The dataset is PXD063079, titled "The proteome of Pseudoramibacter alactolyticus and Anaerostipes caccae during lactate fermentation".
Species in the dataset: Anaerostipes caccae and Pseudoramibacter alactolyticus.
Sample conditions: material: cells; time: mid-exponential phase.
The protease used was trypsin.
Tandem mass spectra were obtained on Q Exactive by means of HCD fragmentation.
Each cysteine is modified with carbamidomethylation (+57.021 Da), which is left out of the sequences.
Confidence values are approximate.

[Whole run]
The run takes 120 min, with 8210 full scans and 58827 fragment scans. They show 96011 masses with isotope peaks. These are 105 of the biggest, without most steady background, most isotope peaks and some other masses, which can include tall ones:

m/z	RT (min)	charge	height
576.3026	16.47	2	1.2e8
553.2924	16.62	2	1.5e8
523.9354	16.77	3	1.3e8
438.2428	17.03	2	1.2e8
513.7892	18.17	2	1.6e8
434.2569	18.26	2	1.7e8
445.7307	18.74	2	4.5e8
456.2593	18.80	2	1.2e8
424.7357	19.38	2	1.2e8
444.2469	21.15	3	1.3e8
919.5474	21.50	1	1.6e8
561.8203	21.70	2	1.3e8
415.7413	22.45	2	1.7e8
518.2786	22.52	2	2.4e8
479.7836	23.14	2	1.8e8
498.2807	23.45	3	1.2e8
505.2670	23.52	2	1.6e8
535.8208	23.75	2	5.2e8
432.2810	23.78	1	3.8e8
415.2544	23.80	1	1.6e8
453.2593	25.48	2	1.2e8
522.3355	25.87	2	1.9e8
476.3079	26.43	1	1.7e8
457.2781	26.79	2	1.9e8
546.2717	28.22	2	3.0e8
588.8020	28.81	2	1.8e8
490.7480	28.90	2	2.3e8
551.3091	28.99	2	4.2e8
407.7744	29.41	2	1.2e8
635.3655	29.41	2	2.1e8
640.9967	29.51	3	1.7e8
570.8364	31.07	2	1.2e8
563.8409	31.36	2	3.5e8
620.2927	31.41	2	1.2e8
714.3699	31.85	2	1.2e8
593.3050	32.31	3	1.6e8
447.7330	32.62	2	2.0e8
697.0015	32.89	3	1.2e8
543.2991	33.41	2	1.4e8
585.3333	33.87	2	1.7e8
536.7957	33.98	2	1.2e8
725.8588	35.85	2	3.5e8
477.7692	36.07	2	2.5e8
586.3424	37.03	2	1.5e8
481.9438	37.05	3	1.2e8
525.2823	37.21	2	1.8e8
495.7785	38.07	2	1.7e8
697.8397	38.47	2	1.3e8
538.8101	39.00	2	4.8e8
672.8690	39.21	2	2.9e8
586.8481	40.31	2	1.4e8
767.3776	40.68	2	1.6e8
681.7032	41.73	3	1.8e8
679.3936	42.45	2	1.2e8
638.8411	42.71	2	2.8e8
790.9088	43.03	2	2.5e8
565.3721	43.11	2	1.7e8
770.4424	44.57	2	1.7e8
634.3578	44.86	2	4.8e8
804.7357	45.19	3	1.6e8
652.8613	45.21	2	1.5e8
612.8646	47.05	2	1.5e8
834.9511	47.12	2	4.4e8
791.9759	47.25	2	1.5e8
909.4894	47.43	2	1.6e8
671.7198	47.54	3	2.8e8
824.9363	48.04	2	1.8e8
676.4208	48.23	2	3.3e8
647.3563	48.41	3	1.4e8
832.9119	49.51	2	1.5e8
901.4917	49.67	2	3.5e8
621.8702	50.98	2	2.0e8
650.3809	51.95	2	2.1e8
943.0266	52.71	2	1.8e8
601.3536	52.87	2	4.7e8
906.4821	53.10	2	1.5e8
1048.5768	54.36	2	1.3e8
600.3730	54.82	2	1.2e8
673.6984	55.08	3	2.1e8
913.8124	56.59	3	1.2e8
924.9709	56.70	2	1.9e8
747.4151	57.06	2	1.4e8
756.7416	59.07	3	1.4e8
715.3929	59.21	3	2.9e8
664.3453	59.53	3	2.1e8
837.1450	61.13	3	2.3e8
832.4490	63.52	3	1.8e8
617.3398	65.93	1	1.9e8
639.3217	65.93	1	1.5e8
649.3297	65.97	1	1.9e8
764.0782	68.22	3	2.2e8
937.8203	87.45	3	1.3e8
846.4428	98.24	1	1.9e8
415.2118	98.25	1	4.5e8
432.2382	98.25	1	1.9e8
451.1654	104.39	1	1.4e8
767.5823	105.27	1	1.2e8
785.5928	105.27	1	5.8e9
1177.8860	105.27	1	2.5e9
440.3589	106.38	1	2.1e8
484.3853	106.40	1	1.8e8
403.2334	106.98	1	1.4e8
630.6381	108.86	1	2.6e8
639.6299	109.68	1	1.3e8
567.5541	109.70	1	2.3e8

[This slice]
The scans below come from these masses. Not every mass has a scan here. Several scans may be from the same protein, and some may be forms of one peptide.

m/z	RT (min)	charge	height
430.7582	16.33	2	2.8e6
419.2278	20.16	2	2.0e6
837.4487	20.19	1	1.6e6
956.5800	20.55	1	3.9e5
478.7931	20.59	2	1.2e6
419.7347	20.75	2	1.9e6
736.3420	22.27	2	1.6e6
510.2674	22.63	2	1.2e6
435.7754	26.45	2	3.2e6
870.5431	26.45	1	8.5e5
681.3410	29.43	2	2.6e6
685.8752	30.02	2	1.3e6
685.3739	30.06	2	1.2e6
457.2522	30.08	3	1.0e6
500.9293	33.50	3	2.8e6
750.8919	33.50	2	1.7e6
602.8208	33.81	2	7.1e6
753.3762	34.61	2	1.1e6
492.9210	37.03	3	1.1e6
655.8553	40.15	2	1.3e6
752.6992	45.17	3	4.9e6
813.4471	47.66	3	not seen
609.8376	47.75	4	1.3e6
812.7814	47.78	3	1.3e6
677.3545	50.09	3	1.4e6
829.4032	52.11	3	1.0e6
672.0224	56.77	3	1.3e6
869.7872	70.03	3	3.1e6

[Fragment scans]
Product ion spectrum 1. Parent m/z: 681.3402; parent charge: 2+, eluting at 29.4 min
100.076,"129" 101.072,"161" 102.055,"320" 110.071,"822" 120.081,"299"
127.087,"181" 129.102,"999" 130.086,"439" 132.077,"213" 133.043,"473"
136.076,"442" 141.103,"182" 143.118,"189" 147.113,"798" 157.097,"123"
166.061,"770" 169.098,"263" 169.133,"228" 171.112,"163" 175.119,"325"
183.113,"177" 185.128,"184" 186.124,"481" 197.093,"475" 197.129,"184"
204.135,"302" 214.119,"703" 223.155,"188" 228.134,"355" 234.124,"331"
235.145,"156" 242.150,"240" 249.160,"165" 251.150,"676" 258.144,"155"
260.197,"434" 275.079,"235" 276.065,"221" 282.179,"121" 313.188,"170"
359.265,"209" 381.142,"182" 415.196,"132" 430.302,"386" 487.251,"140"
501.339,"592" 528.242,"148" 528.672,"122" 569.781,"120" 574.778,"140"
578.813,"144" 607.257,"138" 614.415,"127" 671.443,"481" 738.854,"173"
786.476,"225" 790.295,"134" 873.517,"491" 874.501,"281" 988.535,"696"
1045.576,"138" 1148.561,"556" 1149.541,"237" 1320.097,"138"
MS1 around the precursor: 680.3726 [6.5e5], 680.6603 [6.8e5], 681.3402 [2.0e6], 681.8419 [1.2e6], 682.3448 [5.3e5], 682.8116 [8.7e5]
Ions assigned: 147.113 y1 +K; 260.197 y2 +I; 359.265 y3 +V; 430.302 y4 +A; 501.339 y5 +A; 671.443 y7 +GI; 786.476 y8 +D; 988.535 y10 +DS; 1148.561 y11 +C; 574.778 y11 2+; 214.119 b2 +VN; 129.102 y1-H2O; 130.086 y1-NH3; 197.093 b2-NH3; 186.124 a2; 242.150 GIA internal; 313.188 GIAA internal; 133.043 C(cam) immonium
Best hit: VNCDSDGIAAVIK (prob. 99%)
From: Tail sheath protein subtilisin-like domain-containing protein (ANACAC_00611, B0MAN6, Anaerostipes caccae)

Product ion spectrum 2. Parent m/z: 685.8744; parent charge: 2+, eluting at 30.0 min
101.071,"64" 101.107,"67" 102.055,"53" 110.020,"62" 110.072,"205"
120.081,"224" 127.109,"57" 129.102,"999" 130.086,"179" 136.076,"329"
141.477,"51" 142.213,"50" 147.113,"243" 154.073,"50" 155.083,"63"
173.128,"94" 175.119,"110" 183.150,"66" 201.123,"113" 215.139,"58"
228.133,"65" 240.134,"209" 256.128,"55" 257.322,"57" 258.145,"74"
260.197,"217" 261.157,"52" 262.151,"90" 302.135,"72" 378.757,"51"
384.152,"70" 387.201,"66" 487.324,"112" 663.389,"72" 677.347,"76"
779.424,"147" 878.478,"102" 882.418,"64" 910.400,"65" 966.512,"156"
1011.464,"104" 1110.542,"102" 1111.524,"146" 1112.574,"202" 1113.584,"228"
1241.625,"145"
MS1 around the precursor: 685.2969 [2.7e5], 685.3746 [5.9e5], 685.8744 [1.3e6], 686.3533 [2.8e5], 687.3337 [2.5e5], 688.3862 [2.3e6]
Ions assigned: 147.113 y1 +K; 260.197 y2 +L; 487.324 y5 +GAV; 779.424 y7 +YE; 1241.625 y11; 258.145 b2 +KE; 1011.464 b9; 1110.542 b10 +V; 129.102 y1-H2O; 130.086 y1-NH3; 240.134 b2-H2O; 387.201 b3-H2O; 101.107 a1; 228.133 GAV internal; 102.055 E immonium; 120.081 F immonium; 136.076 Y immonium
Best hit: KEFSVYEGAVLK at M+1 (prob. 99%)
From: Tail sheath protein subtilisin-like domain-containing protein (ANACAC_00611, B0MAN6, Anaerostipes caccae)

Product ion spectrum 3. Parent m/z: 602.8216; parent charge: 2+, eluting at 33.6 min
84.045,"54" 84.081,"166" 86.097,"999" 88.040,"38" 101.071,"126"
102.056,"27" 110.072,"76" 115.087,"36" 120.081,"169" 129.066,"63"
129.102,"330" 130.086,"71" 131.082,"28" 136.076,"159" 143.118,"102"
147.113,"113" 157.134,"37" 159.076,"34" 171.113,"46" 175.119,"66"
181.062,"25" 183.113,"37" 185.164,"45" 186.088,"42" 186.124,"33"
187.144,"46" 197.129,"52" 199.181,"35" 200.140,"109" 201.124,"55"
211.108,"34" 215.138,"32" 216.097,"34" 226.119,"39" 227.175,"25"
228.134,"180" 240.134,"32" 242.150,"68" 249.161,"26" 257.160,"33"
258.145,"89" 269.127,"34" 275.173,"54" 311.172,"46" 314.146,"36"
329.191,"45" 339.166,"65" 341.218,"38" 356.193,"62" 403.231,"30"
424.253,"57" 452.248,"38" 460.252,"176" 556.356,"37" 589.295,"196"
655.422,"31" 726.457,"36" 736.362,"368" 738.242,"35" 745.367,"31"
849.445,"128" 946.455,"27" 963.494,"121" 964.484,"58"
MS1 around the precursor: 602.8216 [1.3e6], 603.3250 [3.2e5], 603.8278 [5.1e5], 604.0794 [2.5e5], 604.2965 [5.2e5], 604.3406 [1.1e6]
Ions assigned: 147.113 y1 +K; 275.173 y2 +Q; 403.231 y4 +GA; 460.252 y5 +G; 589.295 y6 +E; 736.362 y7 +F; 849.445 y8 +L; 963.494 y9 +N; 129.066 b2 +GA; 242.150 b3 +L; 356.193 b4 +N; 129.102 y1-H2O; 130.086 y1-NH3; 257.160 y2-H2O; 258.145 y2-NH3; 339.166 b4-NH3; 452.248 b5-NH3; 101.071 a2; 186.088 GGA internal; 200.140 LN-CO internal; 228.134 LN internal; 314.146 GGAQ internal; 341.218 LNL internal; 84.045 E-H2O immonium; 84.081 K-NH3 immonium; 86.097 L/I immonium; 102.056 E immonium; 120.081 F immonium
Best hit: GALNLFEGGAQK (prob. 99%)
From: Tail sheath protein subtilisin-like domain-containing protein (ANACAC_00611, B0MAN6, Anaerostipes caccae)

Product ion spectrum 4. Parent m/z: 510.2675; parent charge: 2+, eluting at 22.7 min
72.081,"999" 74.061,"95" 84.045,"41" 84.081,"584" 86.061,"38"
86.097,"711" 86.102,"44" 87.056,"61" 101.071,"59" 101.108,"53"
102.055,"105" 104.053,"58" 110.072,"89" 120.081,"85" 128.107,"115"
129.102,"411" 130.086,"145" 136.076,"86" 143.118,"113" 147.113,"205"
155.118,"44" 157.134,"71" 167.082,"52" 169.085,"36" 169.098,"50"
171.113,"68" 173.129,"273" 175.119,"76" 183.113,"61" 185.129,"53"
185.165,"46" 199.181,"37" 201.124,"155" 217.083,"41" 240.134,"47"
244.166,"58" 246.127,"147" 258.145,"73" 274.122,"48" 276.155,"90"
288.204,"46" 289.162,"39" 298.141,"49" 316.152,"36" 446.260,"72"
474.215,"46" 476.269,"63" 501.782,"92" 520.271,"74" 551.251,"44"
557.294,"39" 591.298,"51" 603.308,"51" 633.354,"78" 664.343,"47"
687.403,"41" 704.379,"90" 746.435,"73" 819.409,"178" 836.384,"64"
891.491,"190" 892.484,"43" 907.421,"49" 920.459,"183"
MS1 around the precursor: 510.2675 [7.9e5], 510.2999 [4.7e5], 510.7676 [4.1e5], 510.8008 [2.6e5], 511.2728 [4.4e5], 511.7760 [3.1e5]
Ions assigned: 147.113 y1 +K; 276.155 y2 +E; 476.269 y4 +SL; 591.298 y5 +D; 704.379 y6 +L; 819.409 y7 +D; 920.459 y8 +T; 201.124 b2 +VT; 316.152 b3 +D; 129.102 y1-H2O; 130.086 y1-NH3; 258.145 y2-H2O; 183.113 b2-H2O; 298.141 b3-H2O; 173.129 a2; 217.083 TD internal; 72.081 V immonium; 74.061 T immonium; 84.045 E-H2O immonium; 84.081 K-NH3 immonium; 86.097 L/I immonium; 101.108 K immonium; 102.055 E immonium
Best hit: VTDLDSLEK (prob. 99%)
From: Tail sheath protein subtilisin-like domain-containing protein (ANACAC_00611, B0MAN6, Anaerostipes caccae)

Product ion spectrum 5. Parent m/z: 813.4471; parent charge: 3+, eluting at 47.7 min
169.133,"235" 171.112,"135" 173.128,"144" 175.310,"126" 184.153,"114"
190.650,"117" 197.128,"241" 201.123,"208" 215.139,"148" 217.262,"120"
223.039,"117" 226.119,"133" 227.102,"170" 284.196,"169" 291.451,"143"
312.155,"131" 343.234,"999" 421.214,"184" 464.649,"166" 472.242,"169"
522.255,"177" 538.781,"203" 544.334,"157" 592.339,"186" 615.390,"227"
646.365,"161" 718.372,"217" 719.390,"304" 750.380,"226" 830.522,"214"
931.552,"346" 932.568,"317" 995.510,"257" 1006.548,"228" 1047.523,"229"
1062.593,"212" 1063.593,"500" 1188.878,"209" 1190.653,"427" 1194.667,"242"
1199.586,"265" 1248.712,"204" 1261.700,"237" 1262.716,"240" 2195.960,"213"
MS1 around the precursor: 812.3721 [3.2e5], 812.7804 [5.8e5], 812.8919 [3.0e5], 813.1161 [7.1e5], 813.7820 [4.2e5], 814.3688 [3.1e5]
Ions assigned: 343.234 y3 +PVK; 830.522 y8; 931.552 y9 +T; 1062.593 y10 +M; 1190.653 y12 +GA; 1261.700 y13 +A; 421.214 b3 +KYE; 522.255 b4 +T; 718.372 b6 +PV; 538.781 b9 2+ +KET; 1063.593 y10 iso1
Best hit: KYETPVKETVAGAMTGVFAIPVK at M+2 (prob. 90%)
From: Tail sheath protein subtilisin-like domain-containing protein (ANACAC_00611, B0MAN6, Anaerostipes caccae)

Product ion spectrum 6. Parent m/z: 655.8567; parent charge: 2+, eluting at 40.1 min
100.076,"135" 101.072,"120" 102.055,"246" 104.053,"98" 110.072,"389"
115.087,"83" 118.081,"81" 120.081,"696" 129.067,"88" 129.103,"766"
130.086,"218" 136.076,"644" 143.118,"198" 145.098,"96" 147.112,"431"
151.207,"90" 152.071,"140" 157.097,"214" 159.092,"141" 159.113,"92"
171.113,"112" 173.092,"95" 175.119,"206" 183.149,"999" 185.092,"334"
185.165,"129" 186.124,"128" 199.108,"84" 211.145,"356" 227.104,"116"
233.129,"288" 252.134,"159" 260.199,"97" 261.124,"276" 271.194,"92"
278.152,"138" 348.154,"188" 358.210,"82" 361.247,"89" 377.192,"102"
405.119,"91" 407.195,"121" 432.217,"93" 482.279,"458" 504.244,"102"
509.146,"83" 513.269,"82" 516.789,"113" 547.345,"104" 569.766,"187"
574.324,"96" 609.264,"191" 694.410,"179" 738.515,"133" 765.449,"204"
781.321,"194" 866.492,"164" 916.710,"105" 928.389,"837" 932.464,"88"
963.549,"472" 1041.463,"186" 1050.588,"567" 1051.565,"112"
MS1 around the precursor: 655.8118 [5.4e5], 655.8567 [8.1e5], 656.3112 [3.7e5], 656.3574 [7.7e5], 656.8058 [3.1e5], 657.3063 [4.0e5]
Ions assigned: 147.112 y1 +K; 260.199 y2 +L; 361.247 y3 +T; 547.345 y5 +SV; 694.410 y6 +F; 765.449 y7 +A; 866.492 y8 +T; 963.549 y9 +P; 482.279 y9 2+; 1050.588 y10 +S; 574.324 y11 2+ +P; 261.124 b2 +YP; 348.154 b3 +S; 129.103 y1-H2O; 130.086 y1-NH3; 516.789 y10-H2O 2+; 932.464 b9-H2O; 233.129 a2; 407.195 TAFS internal; 504.244 PTAFS internal; 120.081 F immonium; 136.076 Y immonium
Best hit: YPSPTAFSVTLK (prob. 99%)
From: Tail sheath protein subtilisin-like domain-containing protein (ANACAC_00611, B0MAN6, Anaerostipes caccae)

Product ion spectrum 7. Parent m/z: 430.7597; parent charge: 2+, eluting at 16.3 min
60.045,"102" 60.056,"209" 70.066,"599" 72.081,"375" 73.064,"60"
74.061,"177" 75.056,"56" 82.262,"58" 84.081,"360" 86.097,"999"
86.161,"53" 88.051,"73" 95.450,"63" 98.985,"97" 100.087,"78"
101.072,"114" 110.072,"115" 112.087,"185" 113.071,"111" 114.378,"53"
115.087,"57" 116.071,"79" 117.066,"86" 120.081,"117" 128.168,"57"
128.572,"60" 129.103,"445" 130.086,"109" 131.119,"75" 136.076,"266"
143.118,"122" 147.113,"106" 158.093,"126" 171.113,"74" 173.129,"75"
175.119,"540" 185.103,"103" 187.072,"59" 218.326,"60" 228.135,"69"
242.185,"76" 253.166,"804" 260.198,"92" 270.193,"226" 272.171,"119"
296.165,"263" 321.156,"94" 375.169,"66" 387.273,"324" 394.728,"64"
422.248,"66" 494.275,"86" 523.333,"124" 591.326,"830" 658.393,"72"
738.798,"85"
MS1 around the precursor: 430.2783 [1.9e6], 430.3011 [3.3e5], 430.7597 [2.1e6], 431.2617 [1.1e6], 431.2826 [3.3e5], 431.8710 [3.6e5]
Ions assigned: 175.119 y1 +R; 494.275 y4 +GVY; 591.326 y5 +P; 296.165 y5 2+; 270.193 b2 +IR; 523.333 b5 +PGV; 158.093 y1-NH3; 321.156 y2-NH3; 253.166 b2-NH3; 422.248 precursor-NH3 2+; 70.066 P immonium; 72.081 V immonium; 86.097 L/I immonium; 112.087 R-NH3 immonium; 136.076 Y immonium
Best hit: IRPGVYR (prob. 45%)
From: Tail sheath protein subtilisin-like domain-containing protein (ANACAC_00611, B0MAN6, Anaerostipes caccae), if the peptide is right

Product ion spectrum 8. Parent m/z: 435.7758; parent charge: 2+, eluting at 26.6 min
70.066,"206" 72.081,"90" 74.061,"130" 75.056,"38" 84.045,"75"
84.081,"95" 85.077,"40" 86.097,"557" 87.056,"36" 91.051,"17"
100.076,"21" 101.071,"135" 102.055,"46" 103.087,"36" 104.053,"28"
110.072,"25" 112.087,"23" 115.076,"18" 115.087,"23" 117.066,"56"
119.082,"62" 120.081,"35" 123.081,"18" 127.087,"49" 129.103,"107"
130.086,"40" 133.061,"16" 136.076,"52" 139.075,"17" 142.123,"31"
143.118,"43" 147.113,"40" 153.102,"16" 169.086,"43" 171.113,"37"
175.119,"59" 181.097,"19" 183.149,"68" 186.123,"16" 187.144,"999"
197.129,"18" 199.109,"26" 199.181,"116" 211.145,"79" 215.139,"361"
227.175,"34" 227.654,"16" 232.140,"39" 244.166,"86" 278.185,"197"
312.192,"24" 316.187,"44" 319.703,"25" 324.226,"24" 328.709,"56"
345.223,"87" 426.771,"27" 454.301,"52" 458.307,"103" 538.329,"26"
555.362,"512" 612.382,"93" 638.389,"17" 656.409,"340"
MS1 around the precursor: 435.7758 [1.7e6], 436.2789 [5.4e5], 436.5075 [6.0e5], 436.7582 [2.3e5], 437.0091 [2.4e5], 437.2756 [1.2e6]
Ions assigned: 175.119 y1 +R; 232.140 y2 +G; 345.223 y3 +I; 458.307 y4 +L; 555.362 y5 +P; 278.185 y5 2+; 656.409 y6 +T; 328.709 y6 2+; 215.139 b2 +TI; 316.187 b3 +T; 319.703 y6-H2O 2+; 197.129 b2-H2O; 74.061 a1; 187.144 a2; 426.771 precursor-H2O 2+; 143.118 IG-CO internal; 171.113 IG internal; 181.097 TP-H2O internal; 183.149 PL-CO internal; 199.109 TP internal; 199.181 LI-CO internal; 211.145 PL internal; 227.175 LI internal; 312.192 ITP internal; 324.226 PLI internal; 70.066 P immonium; 86.097 L/I immonium; 112.087 R-NH3 immonium
Best hit: TITPLIGR (prob. 99%)
From: Tail sheath protein subtilisin-like domain-containing protein (ANACAC_00611, B0MAN6, Anaerostipes caccae)

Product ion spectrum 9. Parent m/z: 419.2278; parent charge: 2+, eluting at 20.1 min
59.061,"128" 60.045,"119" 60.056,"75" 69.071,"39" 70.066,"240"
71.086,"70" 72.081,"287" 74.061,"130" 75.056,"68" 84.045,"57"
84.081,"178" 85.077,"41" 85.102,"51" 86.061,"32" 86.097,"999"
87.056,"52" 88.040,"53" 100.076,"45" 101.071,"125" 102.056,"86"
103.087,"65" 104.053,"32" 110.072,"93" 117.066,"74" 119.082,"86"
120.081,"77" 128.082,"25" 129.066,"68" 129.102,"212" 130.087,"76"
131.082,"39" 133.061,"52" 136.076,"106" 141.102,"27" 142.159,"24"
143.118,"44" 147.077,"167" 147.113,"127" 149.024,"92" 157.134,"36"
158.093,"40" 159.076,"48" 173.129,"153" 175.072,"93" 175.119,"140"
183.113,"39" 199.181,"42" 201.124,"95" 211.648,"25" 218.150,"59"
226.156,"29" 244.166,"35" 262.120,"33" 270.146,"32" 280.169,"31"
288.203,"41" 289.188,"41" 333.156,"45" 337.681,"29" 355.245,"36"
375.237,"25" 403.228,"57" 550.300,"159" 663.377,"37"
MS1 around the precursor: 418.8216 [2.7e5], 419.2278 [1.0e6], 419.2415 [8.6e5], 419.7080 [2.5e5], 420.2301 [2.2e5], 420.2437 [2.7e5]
Ions assigned: 147.113 y1 +K; 218.150 y2 +A; 289.188 y3 +A; 403.228 y4 +N; 550.300 y5 +F; 663.377 y6 +I; 175.072 b2 +SS; 129.102 y1-H2O; 130.087 y1-NH3; 201.124 y2-NH3; 270.146 b3-H2O; 60.045 a1; 147.077 a2; 333.156 FNA internal; 84.081 K-NH3 immonium; 86.097 L/I immonium; 87.056 N immonium; 120.081 F immonium
Best hit: SSIFNAAK (prob. 99%)
From: Tail sheath protein subtilisin-like domain-containing protein (ANACAC_00611, B0MAN6, Anaerostipes caccae)

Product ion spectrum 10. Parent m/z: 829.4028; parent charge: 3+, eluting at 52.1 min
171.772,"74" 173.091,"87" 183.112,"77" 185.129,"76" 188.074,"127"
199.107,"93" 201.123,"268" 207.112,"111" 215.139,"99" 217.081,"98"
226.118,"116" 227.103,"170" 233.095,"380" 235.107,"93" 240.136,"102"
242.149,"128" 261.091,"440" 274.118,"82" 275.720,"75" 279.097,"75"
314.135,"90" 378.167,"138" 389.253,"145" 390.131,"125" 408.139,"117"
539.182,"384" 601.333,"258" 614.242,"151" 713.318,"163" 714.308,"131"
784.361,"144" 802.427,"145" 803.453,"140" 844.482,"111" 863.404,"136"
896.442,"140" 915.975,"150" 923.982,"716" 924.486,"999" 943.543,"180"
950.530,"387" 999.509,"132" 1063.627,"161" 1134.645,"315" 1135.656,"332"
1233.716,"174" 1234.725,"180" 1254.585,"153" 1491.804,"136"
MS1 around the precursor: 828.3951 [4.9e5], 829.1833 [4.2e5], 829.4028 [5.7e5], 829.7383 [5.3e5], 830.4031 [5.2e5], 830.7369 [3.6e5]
Ions assigned: 389.253 y3 +NKK; 803.453 y7; 950.530 y8 +F; 1063.627 y9 +I; 1134.645 y10 +A; 1233.716 y11 +V; 923.982 y17 2+; 261.091 b2 +ME; 539.182 b4 +YD; 802.427 y15-NH3 2+; 233.095 a2; 314.135 PES internal; 378.167 YDV internal; 390.131 EYD-H2O internal; 408.139 EYD internal; 614.242 PESGNE internal; 924.486 y17 2+ iso1; 1135.656 y10 iso1; 1234.725 y11 iso1
Best hit: MEYDVPESGNEVAIFVDTVNKK at M+2 (prob. 50%); MEYDVPESGN[+0.9840]EVAIFVDTVNKK at M+1 (prob. 40%)
Deamidation and a 13C precursor both add about 1 Da.
From: Tail sheath protein subtilisin-like domain-containing protein (ANACAC_00611, B0MAN6, Anaerostipes caccae)

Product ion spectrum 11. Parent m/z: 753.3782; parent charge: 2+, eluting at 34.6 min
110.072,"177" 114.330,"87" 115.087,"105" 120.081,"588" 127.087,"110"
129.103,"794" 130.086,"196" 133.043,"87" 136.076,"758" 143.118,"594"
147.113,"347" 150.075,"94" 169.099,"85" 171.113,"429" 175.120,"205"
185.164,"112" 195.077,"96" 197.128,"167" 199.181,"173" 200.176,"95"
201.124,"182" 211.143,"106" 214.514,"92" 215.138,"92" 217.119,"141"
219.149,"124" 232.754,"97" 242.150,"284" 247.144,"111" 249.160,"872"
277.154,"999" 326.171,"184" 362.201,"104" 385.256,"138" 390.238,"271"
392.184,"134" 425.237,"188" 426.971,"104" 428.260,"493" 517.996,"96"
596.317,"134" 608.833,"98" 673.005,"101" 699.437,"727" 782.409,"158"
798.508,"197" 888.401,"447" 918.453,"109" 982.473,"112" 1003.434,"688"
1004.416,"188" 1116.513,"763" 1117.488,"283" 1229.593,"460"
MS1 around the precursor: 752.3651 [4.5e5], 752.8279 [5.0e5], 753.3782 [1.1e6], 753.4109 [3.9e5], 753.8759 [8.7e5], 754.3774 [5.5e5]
Ions assigned: 175.120 y1 +R; 428.260 y4 +GPV; 888.401 y8; 1003.434 y9 +D; 1116.513 y10 +L; 1229.593 y11 +I; 277.154 b2 +IY; 390.238 b3 +I; 1117.488 b10-H2O; 249.160 a2; 197.128 PV internal; 133.043 C(cam) immonium; 136.076 Y immonium
Best hit: IYILDGCQDGPVR (prob. 99%)
From: RNA methyltransferase, TrmH family, group 3 (ANACAC_00408, B0MA34, Anaerostipes caccae)

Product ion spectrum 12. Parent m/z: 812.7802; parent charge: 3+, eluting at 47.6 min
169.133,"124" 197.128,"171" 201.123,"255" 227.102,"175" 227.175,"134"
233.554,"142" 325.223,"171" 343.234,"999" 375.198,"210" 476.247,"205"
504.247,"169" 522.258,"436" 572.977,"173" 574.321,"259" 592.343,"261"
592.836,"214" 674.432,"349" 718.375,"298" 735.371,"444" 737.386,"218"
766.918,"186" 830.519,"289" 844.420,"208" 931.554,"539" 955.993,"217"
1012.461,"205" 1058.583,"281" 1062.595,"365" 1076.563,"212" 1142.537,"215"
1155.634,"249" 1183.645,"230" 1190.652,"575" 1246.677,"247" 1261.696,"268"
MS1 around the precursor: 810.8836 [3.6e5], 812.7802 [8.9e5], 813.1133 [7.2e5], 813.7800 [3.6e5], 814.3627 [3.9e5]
Ions assigned: 343.234 y3 +PVK; 674.432 y6 +FAI; 830.519 y8 +GV; 931.554 y9 +T; 1062.595 y10 +M; 1190.652 y12 +GA; 1261.696 y13 +A; 522.258 b4; 718.375 b6 +PV; 1076.563 b9 +KET; 1246.677 b11 +VA; 325.223 y3-H2O; 504.247 b4-H2O; 169.133 PV-CO internal; 197.128 PV internal; 201.123 TV internal
Best hit: KYETPVKETVAGAMTGVFAIPVK (prob. 90%)
From: Tail sheath protein subtilisin-like domain-containing protein (ANACAC_00611, B0MAN6, Anaerostipes caccae)

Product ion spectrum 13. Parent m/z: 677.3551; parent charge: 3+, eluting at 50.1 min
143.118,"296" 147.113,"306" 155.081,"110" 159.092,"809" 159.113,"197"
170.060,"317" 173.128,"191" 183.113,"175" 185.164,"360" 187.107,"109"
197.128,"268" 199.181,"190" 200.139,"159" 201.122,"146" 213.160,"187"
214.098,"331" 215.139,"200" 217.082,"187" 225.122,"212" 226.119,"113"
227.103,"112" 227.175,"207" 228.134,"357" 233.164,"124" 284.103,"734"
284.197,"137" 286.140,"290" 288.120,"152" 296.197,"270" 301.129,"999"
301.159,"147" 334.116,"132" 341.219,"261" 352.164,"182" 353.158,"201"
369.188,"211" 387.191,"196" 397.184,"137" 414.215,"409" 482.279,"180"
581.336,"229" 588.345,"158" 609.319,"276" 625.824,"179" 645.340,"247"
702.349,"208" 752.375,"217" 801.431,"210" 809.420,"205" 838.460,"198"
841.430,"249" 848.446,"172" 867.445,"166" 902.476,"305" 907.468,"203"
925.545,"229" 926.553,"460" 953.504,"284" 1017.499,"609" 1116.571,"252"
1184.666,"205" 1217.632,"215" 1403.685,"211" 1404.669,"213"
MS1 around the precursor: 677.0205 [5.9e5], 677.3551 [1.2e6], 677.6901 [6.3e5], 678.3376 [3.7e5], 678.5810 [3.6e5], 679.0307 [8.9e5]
Ions assigned: 147.113 y1 +K; 645.340 y5; 801.431 y7 +GV; 902.476 y8 +T; 1017.499 y9 +D; 1116.571 y10 +V; 1217.632 y11 +T; 609.319 y11 2+; 1403.685 y13 +AD; 702.349 y13 2+; 301.129 b2 +WN; 414.215 b3 +I; 953.504 y9-CH4SO; 284.103 b2-NH3; 397.184 b3-NH3; 752.375 b14-H2O 2+; 284.197 LVA internal; 286.140 VAD internal; 288.120 ADT internal; 341.219 NIL internal; 159.092 W immonium
Best hit: WNILVADTVDTGVHTLM[+15.9949]K at M+1 (prob. 90%); WNILVADTVDTGVH[+15.9949]TLMK at M+1 (prob. 5%)
Too few site-determining ions to place the modification firmly.
From: Tail sheath protein subtilisin-like domain-containing protein (ANACAC_00611, B0MAN6, Anaerostipes caccae)

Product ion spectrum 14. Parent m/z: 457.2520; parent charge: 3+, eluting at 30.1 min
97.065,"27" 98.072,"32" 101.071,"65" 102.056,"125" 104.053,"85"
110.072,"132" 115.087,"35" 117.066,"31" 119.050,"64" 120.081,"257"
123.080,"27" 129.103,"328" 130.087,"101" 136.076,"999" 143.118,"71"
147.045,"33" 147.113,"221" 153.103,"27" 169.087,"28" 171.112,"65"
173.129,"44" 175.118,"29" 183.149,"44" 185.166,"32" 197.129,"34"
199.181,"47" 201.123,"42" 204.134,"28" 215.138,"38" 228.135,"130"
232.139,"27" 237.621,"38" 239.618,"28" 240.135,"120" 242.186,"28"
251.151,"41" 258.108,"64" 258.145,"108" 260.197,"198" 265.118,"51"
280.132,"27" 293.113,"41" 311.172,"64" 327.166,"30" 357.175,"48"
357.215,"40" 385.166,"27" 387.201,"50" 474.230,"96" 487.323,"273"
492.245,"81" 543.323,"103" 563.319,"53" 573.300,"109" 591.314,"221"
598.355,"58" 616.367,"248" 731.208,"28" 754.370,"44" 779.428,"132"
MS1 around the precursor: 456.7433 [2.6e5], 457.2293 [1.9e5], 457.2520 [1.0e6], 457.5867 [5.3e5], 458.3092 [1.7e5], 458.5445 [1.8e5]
Ions assigned: 147.113 y1 +K; 260.197 y2 +L; 487.323 y5 +GAV; 616.367 y6 +E; 779.428 y7 +Y; 258.145 b2 +KE; 492.245 b4 +FS; 591.314 b5 +V; 129.103 y1-H2O; 130.087 y1-NH3; 242.186 y2-H2O; 598.355 y6-H2O; 240.135 b2-H2O; 387.201 b3-H2O; 474.230 b4-H2O; 237.621 b4-H2O 2+; 573.300 b5-H2O; 563.319 a5; 143.118 AV-CO internal; 171.112 AV internal; 228.135 GAV internal; 258.108 EGA internal; 265.118 YE-CO internal; 293.113 YE internal; 357.175 EGAV internal; 102.056 E immonium; 120.081 F immonium; 136.076 Y immonium
Best hit: KEFSVYEGAVLK (prob. 99%)
From: Tail sheath protein subtilisin-like domain-containing protein (ANACAC_00611, B0MAN6, Anaerostipes caccae)

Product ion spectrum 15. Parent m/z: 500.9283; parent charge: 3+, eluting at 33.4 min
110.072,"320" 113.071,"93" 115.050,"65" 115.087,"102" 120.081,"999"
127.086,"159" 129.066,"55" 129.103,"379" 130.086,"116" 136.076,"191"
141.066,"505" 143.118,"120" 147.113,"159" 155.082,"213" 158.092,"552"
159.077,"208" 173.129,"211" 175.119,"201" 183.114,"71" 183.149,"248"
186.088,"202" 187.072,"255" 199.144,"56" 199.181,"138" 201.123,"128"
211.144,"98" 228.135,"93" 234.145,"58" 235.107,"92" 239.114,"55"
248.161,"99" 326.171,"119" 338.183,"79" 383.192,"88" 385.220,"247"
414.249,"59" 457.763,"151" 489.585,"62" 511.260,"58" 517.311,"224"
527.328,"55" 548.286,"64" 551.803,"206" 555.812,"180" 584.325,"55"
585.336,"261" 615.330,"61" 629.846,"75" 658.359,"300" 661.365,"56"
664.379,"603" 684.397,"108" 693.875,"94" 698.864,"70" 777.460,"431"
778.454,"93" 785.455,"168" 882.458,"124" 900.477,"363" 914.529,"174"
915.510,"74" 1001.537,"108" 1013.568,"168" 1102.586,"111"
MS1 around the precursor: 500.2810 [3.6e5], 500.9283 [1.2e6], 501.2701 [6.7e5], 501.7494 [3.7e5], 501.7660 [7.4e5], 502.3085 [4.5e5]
Ions assigned: 147.113 y1 +K; 248.161 y2 +T; 385.220 y3 +H; 585.336 y5 +TV; 785.455 y7 +TV; 900.477 y8 +D; 1013.568 y9 +L; 555.812 y10 2+ +P; 584.325 y11 2+ +G; 187.072 b2 +AD; 129.103 y1-H2O; 130.086 y1-NH3; 159.077 a2; 326.171 PLD internal; 338.183 TVH internal; 383.192 GPLD internal; 110.072 H immonium; 120.081 F immonium
Best hit: ADFGPLDTVTVHTK (prob. 99%)
From: Tail sheath protein subtilisin-like domain-containing protein (ANACAC_00611, B0MAN6, Anaerostipes caccae)

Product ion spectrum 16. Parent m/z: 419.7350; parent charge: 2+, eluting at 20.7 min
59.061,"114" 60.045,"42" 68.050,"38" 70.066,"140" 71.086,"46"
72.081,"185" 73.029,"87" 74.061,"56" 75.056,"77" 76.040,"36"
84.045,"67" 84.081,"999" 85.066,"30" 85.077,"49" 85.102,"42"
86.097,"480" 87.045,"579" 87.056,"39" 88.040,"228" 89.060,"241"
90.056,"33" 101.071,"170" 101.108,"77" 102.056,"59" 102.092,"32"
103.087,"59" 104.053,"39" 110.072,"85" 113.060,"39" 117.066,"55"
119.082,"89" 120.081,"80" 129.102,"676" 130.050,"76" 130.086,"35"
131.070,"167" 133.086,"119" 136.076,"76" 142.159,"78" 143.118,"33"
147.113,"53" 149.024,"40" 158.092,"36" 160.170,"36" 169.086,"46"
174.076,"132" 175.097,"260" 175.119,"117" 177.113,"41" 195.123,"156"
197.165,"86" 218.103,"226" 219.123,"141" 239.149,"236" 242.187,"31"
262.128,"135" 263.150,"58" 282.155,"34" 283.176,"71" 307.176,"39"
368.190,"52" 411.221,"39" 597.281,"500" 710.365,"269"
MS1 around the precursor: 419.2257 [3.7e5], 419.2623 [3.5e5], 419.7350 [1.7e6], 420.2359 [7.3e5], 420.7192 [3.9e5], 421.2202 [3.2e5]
Ions assigned: 175.119 y1 +R; 597.281 y5; 710.365 y6 +L; 242.187 b2 +KL; 158.092 y1-NH3; 101.108 a1; 411.221 precursor-NH3 2+; 60.045 S immonium; 84.081 K-NH3 immonium; 86.097 L/I immonium; 104.053 M immonium; 120.081 F immonium
Best hit: KLGFSMR (prob. 90%)
From: Tail sheath protein subtilisin-like domain-containing protein (ANACAC_00611, B0MAN6, Anaerostipes caccae)

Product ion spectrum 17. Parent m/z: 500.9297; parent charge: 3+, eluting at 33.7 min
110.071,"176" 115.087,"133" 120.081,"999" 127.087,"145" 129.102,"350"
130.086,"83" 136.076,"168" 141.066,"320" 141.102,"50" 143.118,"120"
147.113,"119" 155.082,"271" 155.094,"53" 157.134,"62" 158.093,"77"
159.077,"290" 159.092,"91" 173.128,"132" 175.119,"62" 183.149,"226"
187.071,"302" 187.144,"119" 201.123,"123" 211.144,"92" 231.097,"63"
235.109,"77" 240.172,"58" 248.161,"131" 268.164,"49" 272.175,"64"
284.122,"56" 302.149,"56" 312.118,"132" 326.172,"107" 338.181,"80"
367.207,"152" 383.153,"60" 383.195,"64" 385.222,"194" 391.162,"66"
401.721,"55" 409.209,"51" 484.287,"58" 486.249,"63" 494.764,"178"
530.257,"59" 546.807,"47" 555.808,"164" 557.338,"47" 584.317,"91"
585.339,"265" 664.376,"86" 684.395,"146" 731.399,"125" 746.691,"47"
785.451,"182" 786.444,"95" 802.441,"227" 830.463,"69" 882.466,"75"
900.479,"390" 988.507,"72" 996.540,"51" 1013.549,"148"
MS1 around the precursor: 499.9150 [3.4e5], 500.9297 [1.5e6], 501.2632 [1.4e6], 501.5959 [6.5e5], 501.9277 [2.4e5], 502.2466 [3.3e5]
Same precursor as scan 15 and at about the same time. Recurring here: that scan's y2, y3, y5, y7, y8, y9, y10 2+ and y11 2+.
Ions assigned: 147.113 y1 +K; 248.161 y2 +T; 385.222 y3 +H; 484.287 y4 +V; 585.339 y5 +T; 684.395 y6 +V; 785.451 y7 +T; 900.479 y8 +D; 1013.549 y9 +L; 555.808 y10 2+ +P; 584.317 y11 2+ +G; 187.071 b2 +AD; 391.162 b4 +FG; 129.102 y1-H2O; 130.086 y1-NH3; 367.207 y3-H2O; 882.466 y8-H2O; 996.540 y9-NH3; 546.807 y10-H2O 2+; 159.077 a2; 127.087 GP-CO internal; 155.082 GP internal; 173.128 TV-CO internal; 183.149 PL-CO internal; 201.123 TV internal; 211.144 PL internal; 268.164 GPL internal; 302.149 FGP internal; 326.172 PLD internal; 338.181 TVH internal; 383.195 GPLD internal; 110.071 H immonium; 120.081 F immonium
Best hit: ADFGPLDTVTVHTK (prob. 99%)
From: Tail sheath protein subtilisin-like domain-containing protein (ANACAC_00611, B0MAN6, Anaerostipes caccae)

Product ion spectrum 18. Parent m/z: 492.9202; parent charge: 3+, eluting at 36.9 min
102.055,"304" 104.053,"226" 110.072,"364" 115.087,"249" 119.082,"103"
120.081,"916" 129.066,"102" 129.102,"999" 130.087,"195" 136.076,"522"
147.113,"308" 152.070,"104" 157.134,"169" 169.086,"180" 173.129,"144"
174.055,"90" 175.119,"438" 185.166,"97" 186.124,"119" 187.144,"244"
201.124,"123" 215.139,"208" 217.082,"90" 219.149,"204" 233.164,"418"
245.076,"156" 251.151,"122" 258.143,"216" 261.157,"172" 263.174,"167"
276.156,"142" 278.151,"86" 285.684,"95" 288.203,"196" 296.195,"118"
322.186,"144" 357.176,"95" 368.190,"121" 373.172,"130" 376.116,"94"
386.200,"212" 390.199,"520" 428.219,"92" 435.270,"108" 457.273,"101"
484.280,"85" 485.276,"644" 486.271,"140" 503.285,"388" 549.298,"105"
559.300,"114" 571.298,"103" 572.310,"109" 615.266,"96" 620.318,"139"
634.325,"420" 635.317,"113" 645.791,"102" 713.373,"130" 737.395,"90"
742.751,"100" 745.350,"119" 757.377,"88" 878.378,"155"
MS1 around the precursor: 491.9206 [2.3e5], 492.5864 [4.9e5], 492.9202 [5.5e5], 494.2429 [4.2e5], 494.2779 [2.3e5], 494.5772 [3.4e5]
Ions assigned: 147.113 y1 +K; 276.156 y2 +E; 390.199 y3 +N; 503.285 y4 +I; 634.325 y5 +M; 878.378 y7 +DE; 386.200 b4; 485.276 b5 +V; 713.373 b7 +LD; 129.102 y1-H2O; 130.087 y1-NH3; 258.143 y2-H2O; 373.172 y3-NH3; 745.350 y6-H2O; 368.190 b4-H2O; 115.087 a2; 357.176 INE internal; 376.116 DEM internal; 102.055 E immonium; 104.053 M immonium
Best hit: AAKDVLDEMINEK at M+1 (prob. 99%)
From: Tail sheath protein subtilisin-like domain-containing protein (ANACAC_00611, B0MAN6, Anaerostipes caccae)

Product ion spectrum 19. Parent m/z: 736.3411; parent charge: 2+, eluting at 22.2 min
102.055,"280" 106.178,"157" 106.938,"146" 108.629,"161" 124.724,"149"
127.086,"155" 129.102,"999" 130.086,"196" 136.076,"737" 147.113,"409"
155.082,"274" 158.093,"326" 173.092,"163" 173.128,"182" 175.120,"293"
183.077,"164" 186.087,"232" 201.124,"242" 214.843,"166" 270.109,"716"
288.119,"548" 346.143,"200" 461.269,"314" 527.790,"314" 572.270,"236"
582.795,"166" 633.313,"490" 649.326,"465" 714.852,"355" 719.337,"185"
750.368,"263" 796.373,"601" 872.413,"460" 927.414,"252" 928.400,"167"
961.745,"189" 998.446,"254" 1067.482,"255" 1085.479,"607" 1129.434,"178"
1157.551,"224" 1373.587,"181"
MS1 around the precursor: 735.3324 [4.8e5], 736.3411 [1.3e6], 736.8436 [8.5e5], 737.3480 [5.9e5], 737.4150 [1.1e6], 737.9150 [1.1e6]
Ions assigned: 147.113 y1 +K; 461.269 y5; 633.313 y7 +GN[+0.9840]; 796.373 y8 +Y; 927.414 y9 +M; 998.446 y10 +A; 1085.479 y11 +S; 288.119 b3 +ADT; 129.102 y1-H2O; 130.086 y1-NH3; 1067.482 y11-H2O; 270.109 b3-H2O; 136.076 Y immonium
Best hit: ADTVSAMYGN[+0.9840]GGTVK (prob. 95%)
From: Tail sheath protein subtilisin-like domain-containing protein (ANACAC_00611, B0MAN6, Anaerostipes caccae)

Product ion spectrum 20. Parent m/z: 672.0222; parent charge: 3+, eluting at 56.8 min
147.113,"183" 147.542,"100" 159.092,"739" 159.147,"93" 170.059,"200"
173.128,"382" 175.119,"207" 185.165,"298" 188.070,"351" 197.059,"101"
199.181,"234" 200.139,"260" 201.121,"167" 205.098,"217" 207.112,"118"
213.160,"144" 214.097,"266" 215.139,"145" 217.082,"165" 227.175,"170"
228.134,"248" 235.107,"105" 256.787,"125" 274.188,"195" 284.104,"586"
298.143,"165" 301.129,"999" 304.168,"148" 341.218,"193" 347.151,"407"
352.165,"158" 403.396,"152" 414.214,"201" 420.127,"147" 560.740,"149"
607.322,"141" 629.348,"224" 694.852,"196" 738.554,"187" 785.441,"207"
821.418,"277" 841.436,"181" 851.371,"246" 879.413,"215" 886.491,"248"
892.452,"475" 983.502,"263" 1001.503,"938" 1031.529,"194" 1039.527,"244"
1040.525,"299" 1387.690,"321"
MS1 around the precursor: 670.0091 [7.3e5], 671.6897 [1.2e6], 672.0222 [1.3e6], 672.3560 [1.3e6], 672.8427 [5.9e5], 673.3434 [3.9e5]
Ions assigned: 147.113 y1 +K; 629.348 y5; 785.441 y7 +GV; 886.491 y8 +T; 1001.503 y9 +D; 1387.690 y13; 301.129 b2 +WN; 414.214 b3 +I; 983.502 y9-H2O; 284.104 b2-NH3; 341.218 NIL internal; 159.092 W immonium
Best hit: WNILVADTVDTGVHTLMK at M+1 (prob. 90%)
From: Tail sheath protein subtilisin-like domain-containing protein (ANACAC_00611, B0MAN6, Anaerostipes caccae)

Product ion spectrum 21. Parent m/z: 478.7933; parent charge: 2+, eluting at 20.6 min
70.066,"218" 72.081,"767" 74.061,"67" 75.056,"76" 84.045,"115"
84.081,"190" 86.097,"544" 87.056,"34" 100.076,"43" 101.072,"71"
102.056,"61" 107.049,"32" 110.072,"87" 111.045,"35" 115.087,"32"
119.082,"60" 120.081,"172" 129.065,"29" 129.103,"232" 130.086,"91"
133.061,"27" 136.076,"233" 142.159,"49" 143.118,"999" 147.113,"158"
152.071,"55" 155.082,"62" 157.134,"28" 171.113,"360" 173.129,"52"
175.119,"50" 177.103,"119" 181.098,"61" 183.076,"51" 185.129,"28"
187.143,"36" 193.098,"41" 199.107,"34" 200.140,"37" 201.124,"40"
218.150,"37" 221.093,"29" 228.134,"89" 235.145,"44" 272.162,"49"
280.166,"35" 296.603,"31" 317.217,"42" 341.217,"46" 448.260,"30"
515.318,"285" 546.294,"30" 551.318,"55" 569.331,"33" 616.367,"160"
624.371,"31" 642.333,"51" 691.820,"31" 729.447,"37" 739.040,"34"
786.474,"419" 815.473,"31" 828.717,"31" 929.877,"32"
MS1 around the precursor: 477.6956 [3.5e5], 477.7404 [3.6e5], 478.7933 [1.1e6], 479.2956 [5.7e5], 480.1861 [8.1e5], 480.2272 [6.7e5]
Ions assigned: 147.113 y1 +K; 218.150 y2 +A; 317.217 y3 +V; 515.318 y5 +PT; 616.367 y6 +T; 729.447 y7 +L; 786.474 y8 +G; 171.113 b2 +AV; 228.134 b3 +G; 341.217 b4 +L; 129.103 y1-H2O; 130.086 y1-NH3; 201.124 y2-NH3; 143.118 a2; 200.140 a3; 181.098 TP-H2O internal; 199.107 TP internal; 272.162 GLT internal; 70.066 P immonium; 72.081 V immonium; 74.061 T immonium; 84.081 K-NH3 immonium; 86.097 L/I immonium
Best hit: AVGLTPTVAK (prob. 99%)
From: RNA methyltransferase, TrmH family, group 3 (ANACAC_00408, B0MA34, Anaerostipes caccae)

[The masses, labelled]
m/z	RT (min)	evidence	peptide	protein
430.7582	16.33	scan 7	IRPGVYR (only a guess)	Tail sheath protein subtilisin-like domain-containing protein (B0MAN6), if the peptide is right
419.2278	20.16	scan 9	SSIFNAAK	Tail sheath protein subtilisin-like domain-containing protein (B0MAN6)
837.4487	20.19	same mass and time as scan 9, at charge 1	SSIFNAAK	Tail sheath protein subtilisin-like domain-containing protein (B0MAN6)
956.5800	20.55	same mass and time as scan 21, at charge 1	AVGLTPTVAK	RNA methyltransferase, TrmH family, group 3 (B0MA34)
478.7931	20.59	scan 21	AVGLTPTVAK	RNA methyltransferase, TrmH family, group 3 (B0MA34)
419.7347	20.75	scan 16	KLGFSMR	Tail sheath protein subtilisin-like domain-containing protein (B0MAN6)
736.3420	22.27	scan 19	ADTVSAMYGN[+0.9840]GGTVK	Tail sheath protein subtilisin-like domain-containing protein (B0MAN6)
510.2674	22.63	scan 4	VTDLDSLEK	Tail sheath protein subtilisin-like domain-containing protein (B0MAN6)
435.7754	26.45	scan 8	TITPLIGR	Tail sheath protein subtilisin-like domain-containing protein (B0MAN6)
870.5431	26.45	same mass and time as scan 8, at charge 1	TITPLIGR	Tail sheath protein subtilisin-like domain-containing protein (B0MAN6)
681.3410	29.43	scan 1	VNCDSDGIAAVIK	Tail sheath protein subtilisin-like domain-containing protein (B0MAN6)
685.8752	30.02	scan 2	KEFSVYEGAVLK at M+1	Tail sheath protein subtilisin-like domain-containing protein (B0MAN6)
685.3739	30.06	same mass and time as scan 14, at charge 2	KEFSVYEGAVLK	Tail sheath protein subtilisin-like domain-containing protein (B0MAN6)
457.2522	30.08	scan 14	KEFSVYEGAVLK	Tail sheath protein subtilisin-like domain-containing protein (B0MAN6)
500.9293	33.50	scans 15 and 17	ADFGPLDTVTVHTK	Tail sheath protein subtilisin-like domain-containing protein (B0MAN6)
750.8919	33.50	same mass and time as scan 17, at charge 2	ADFGPLDTVTVHTK	Tail sheath protein subtilisin-like domain-containing protein (B0MAN6)
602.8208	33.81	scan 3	GALNLFEGGAQK	Tail sheath protein subtilisin-like domain-containing protein (B0MAN6)
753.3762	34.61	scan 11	IYILDGCQDGPVR	RNA methyltransferase, TrmH family, group 3 (B0MA34)
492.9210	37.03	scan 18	AAKDVLDEMINEK at M+1	Tail sheath protein subtilisin-like domain-containing protein (B0MAN6)
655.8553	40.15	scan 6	YPSPTAFSVTLK	Tail sheath protein subtilisin-like domain-containing protein (B0MAN6)
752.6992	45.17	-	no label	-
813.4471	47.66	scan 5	KYETPVKETVAGAMTGVFAIPVK at M+2	Tail sheath protein subtilisin-like domain-containing protein (B0MAN6)
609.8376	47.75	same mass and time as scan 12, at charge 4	KYETPVKETVAGAMTGVFAIPVK	Tail sheath protein subtilisin-like domain-containing protein (B0MAN6)
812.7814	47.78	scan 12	KYETPVKETVAGAMTGVFAIPVK	Tail sheath protein subtilisin-like domain-containing protein (B0MAN6)
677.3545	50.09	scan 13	WNILVADTVDTGVHTLM[+15.9949]K at M+1 (site uncertain)	Tail sheath protein subtilisin-like domain-containing protein (B0MAN6)
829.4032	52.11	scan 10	MEYDVPESGNEVAIFVDTVNKK at M+2 (uncertain)	Tail sheath protein subtilisin-like domain-containing protein (B0MAN6)
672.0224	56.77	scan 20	WNILVADTVDTGVHTLMK at M+1	Tail sheath protein subtilisin-like domain-containing protein (B0MAN6)
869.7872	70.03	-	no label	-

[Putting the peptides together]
- Scans 1, 2, 3, 4, 5, 6, 8, 9, 10, 12, 13, 14, 15, 16, 17, 18, 19 and 20: 14 peptides of Tail sheath protein subtilisin-like domain-containing protein (ANACAC_00611, B0MAN6, Anaerostipes caccae). These scans cover residues 19-82, 114-125, 127-145, 148-177, 218-235, 390-423 and 450-458 of its 471 residues. Scan 7 may belong here too.
- Scans 11 and 21: 2 peptides of RNA methyltransferase, TrmH family, group 3 (ANACAC_00408, B0MA34, Anaerostipes caccae). These scans cover residues 27-39 and 133-142 of its 246 residues.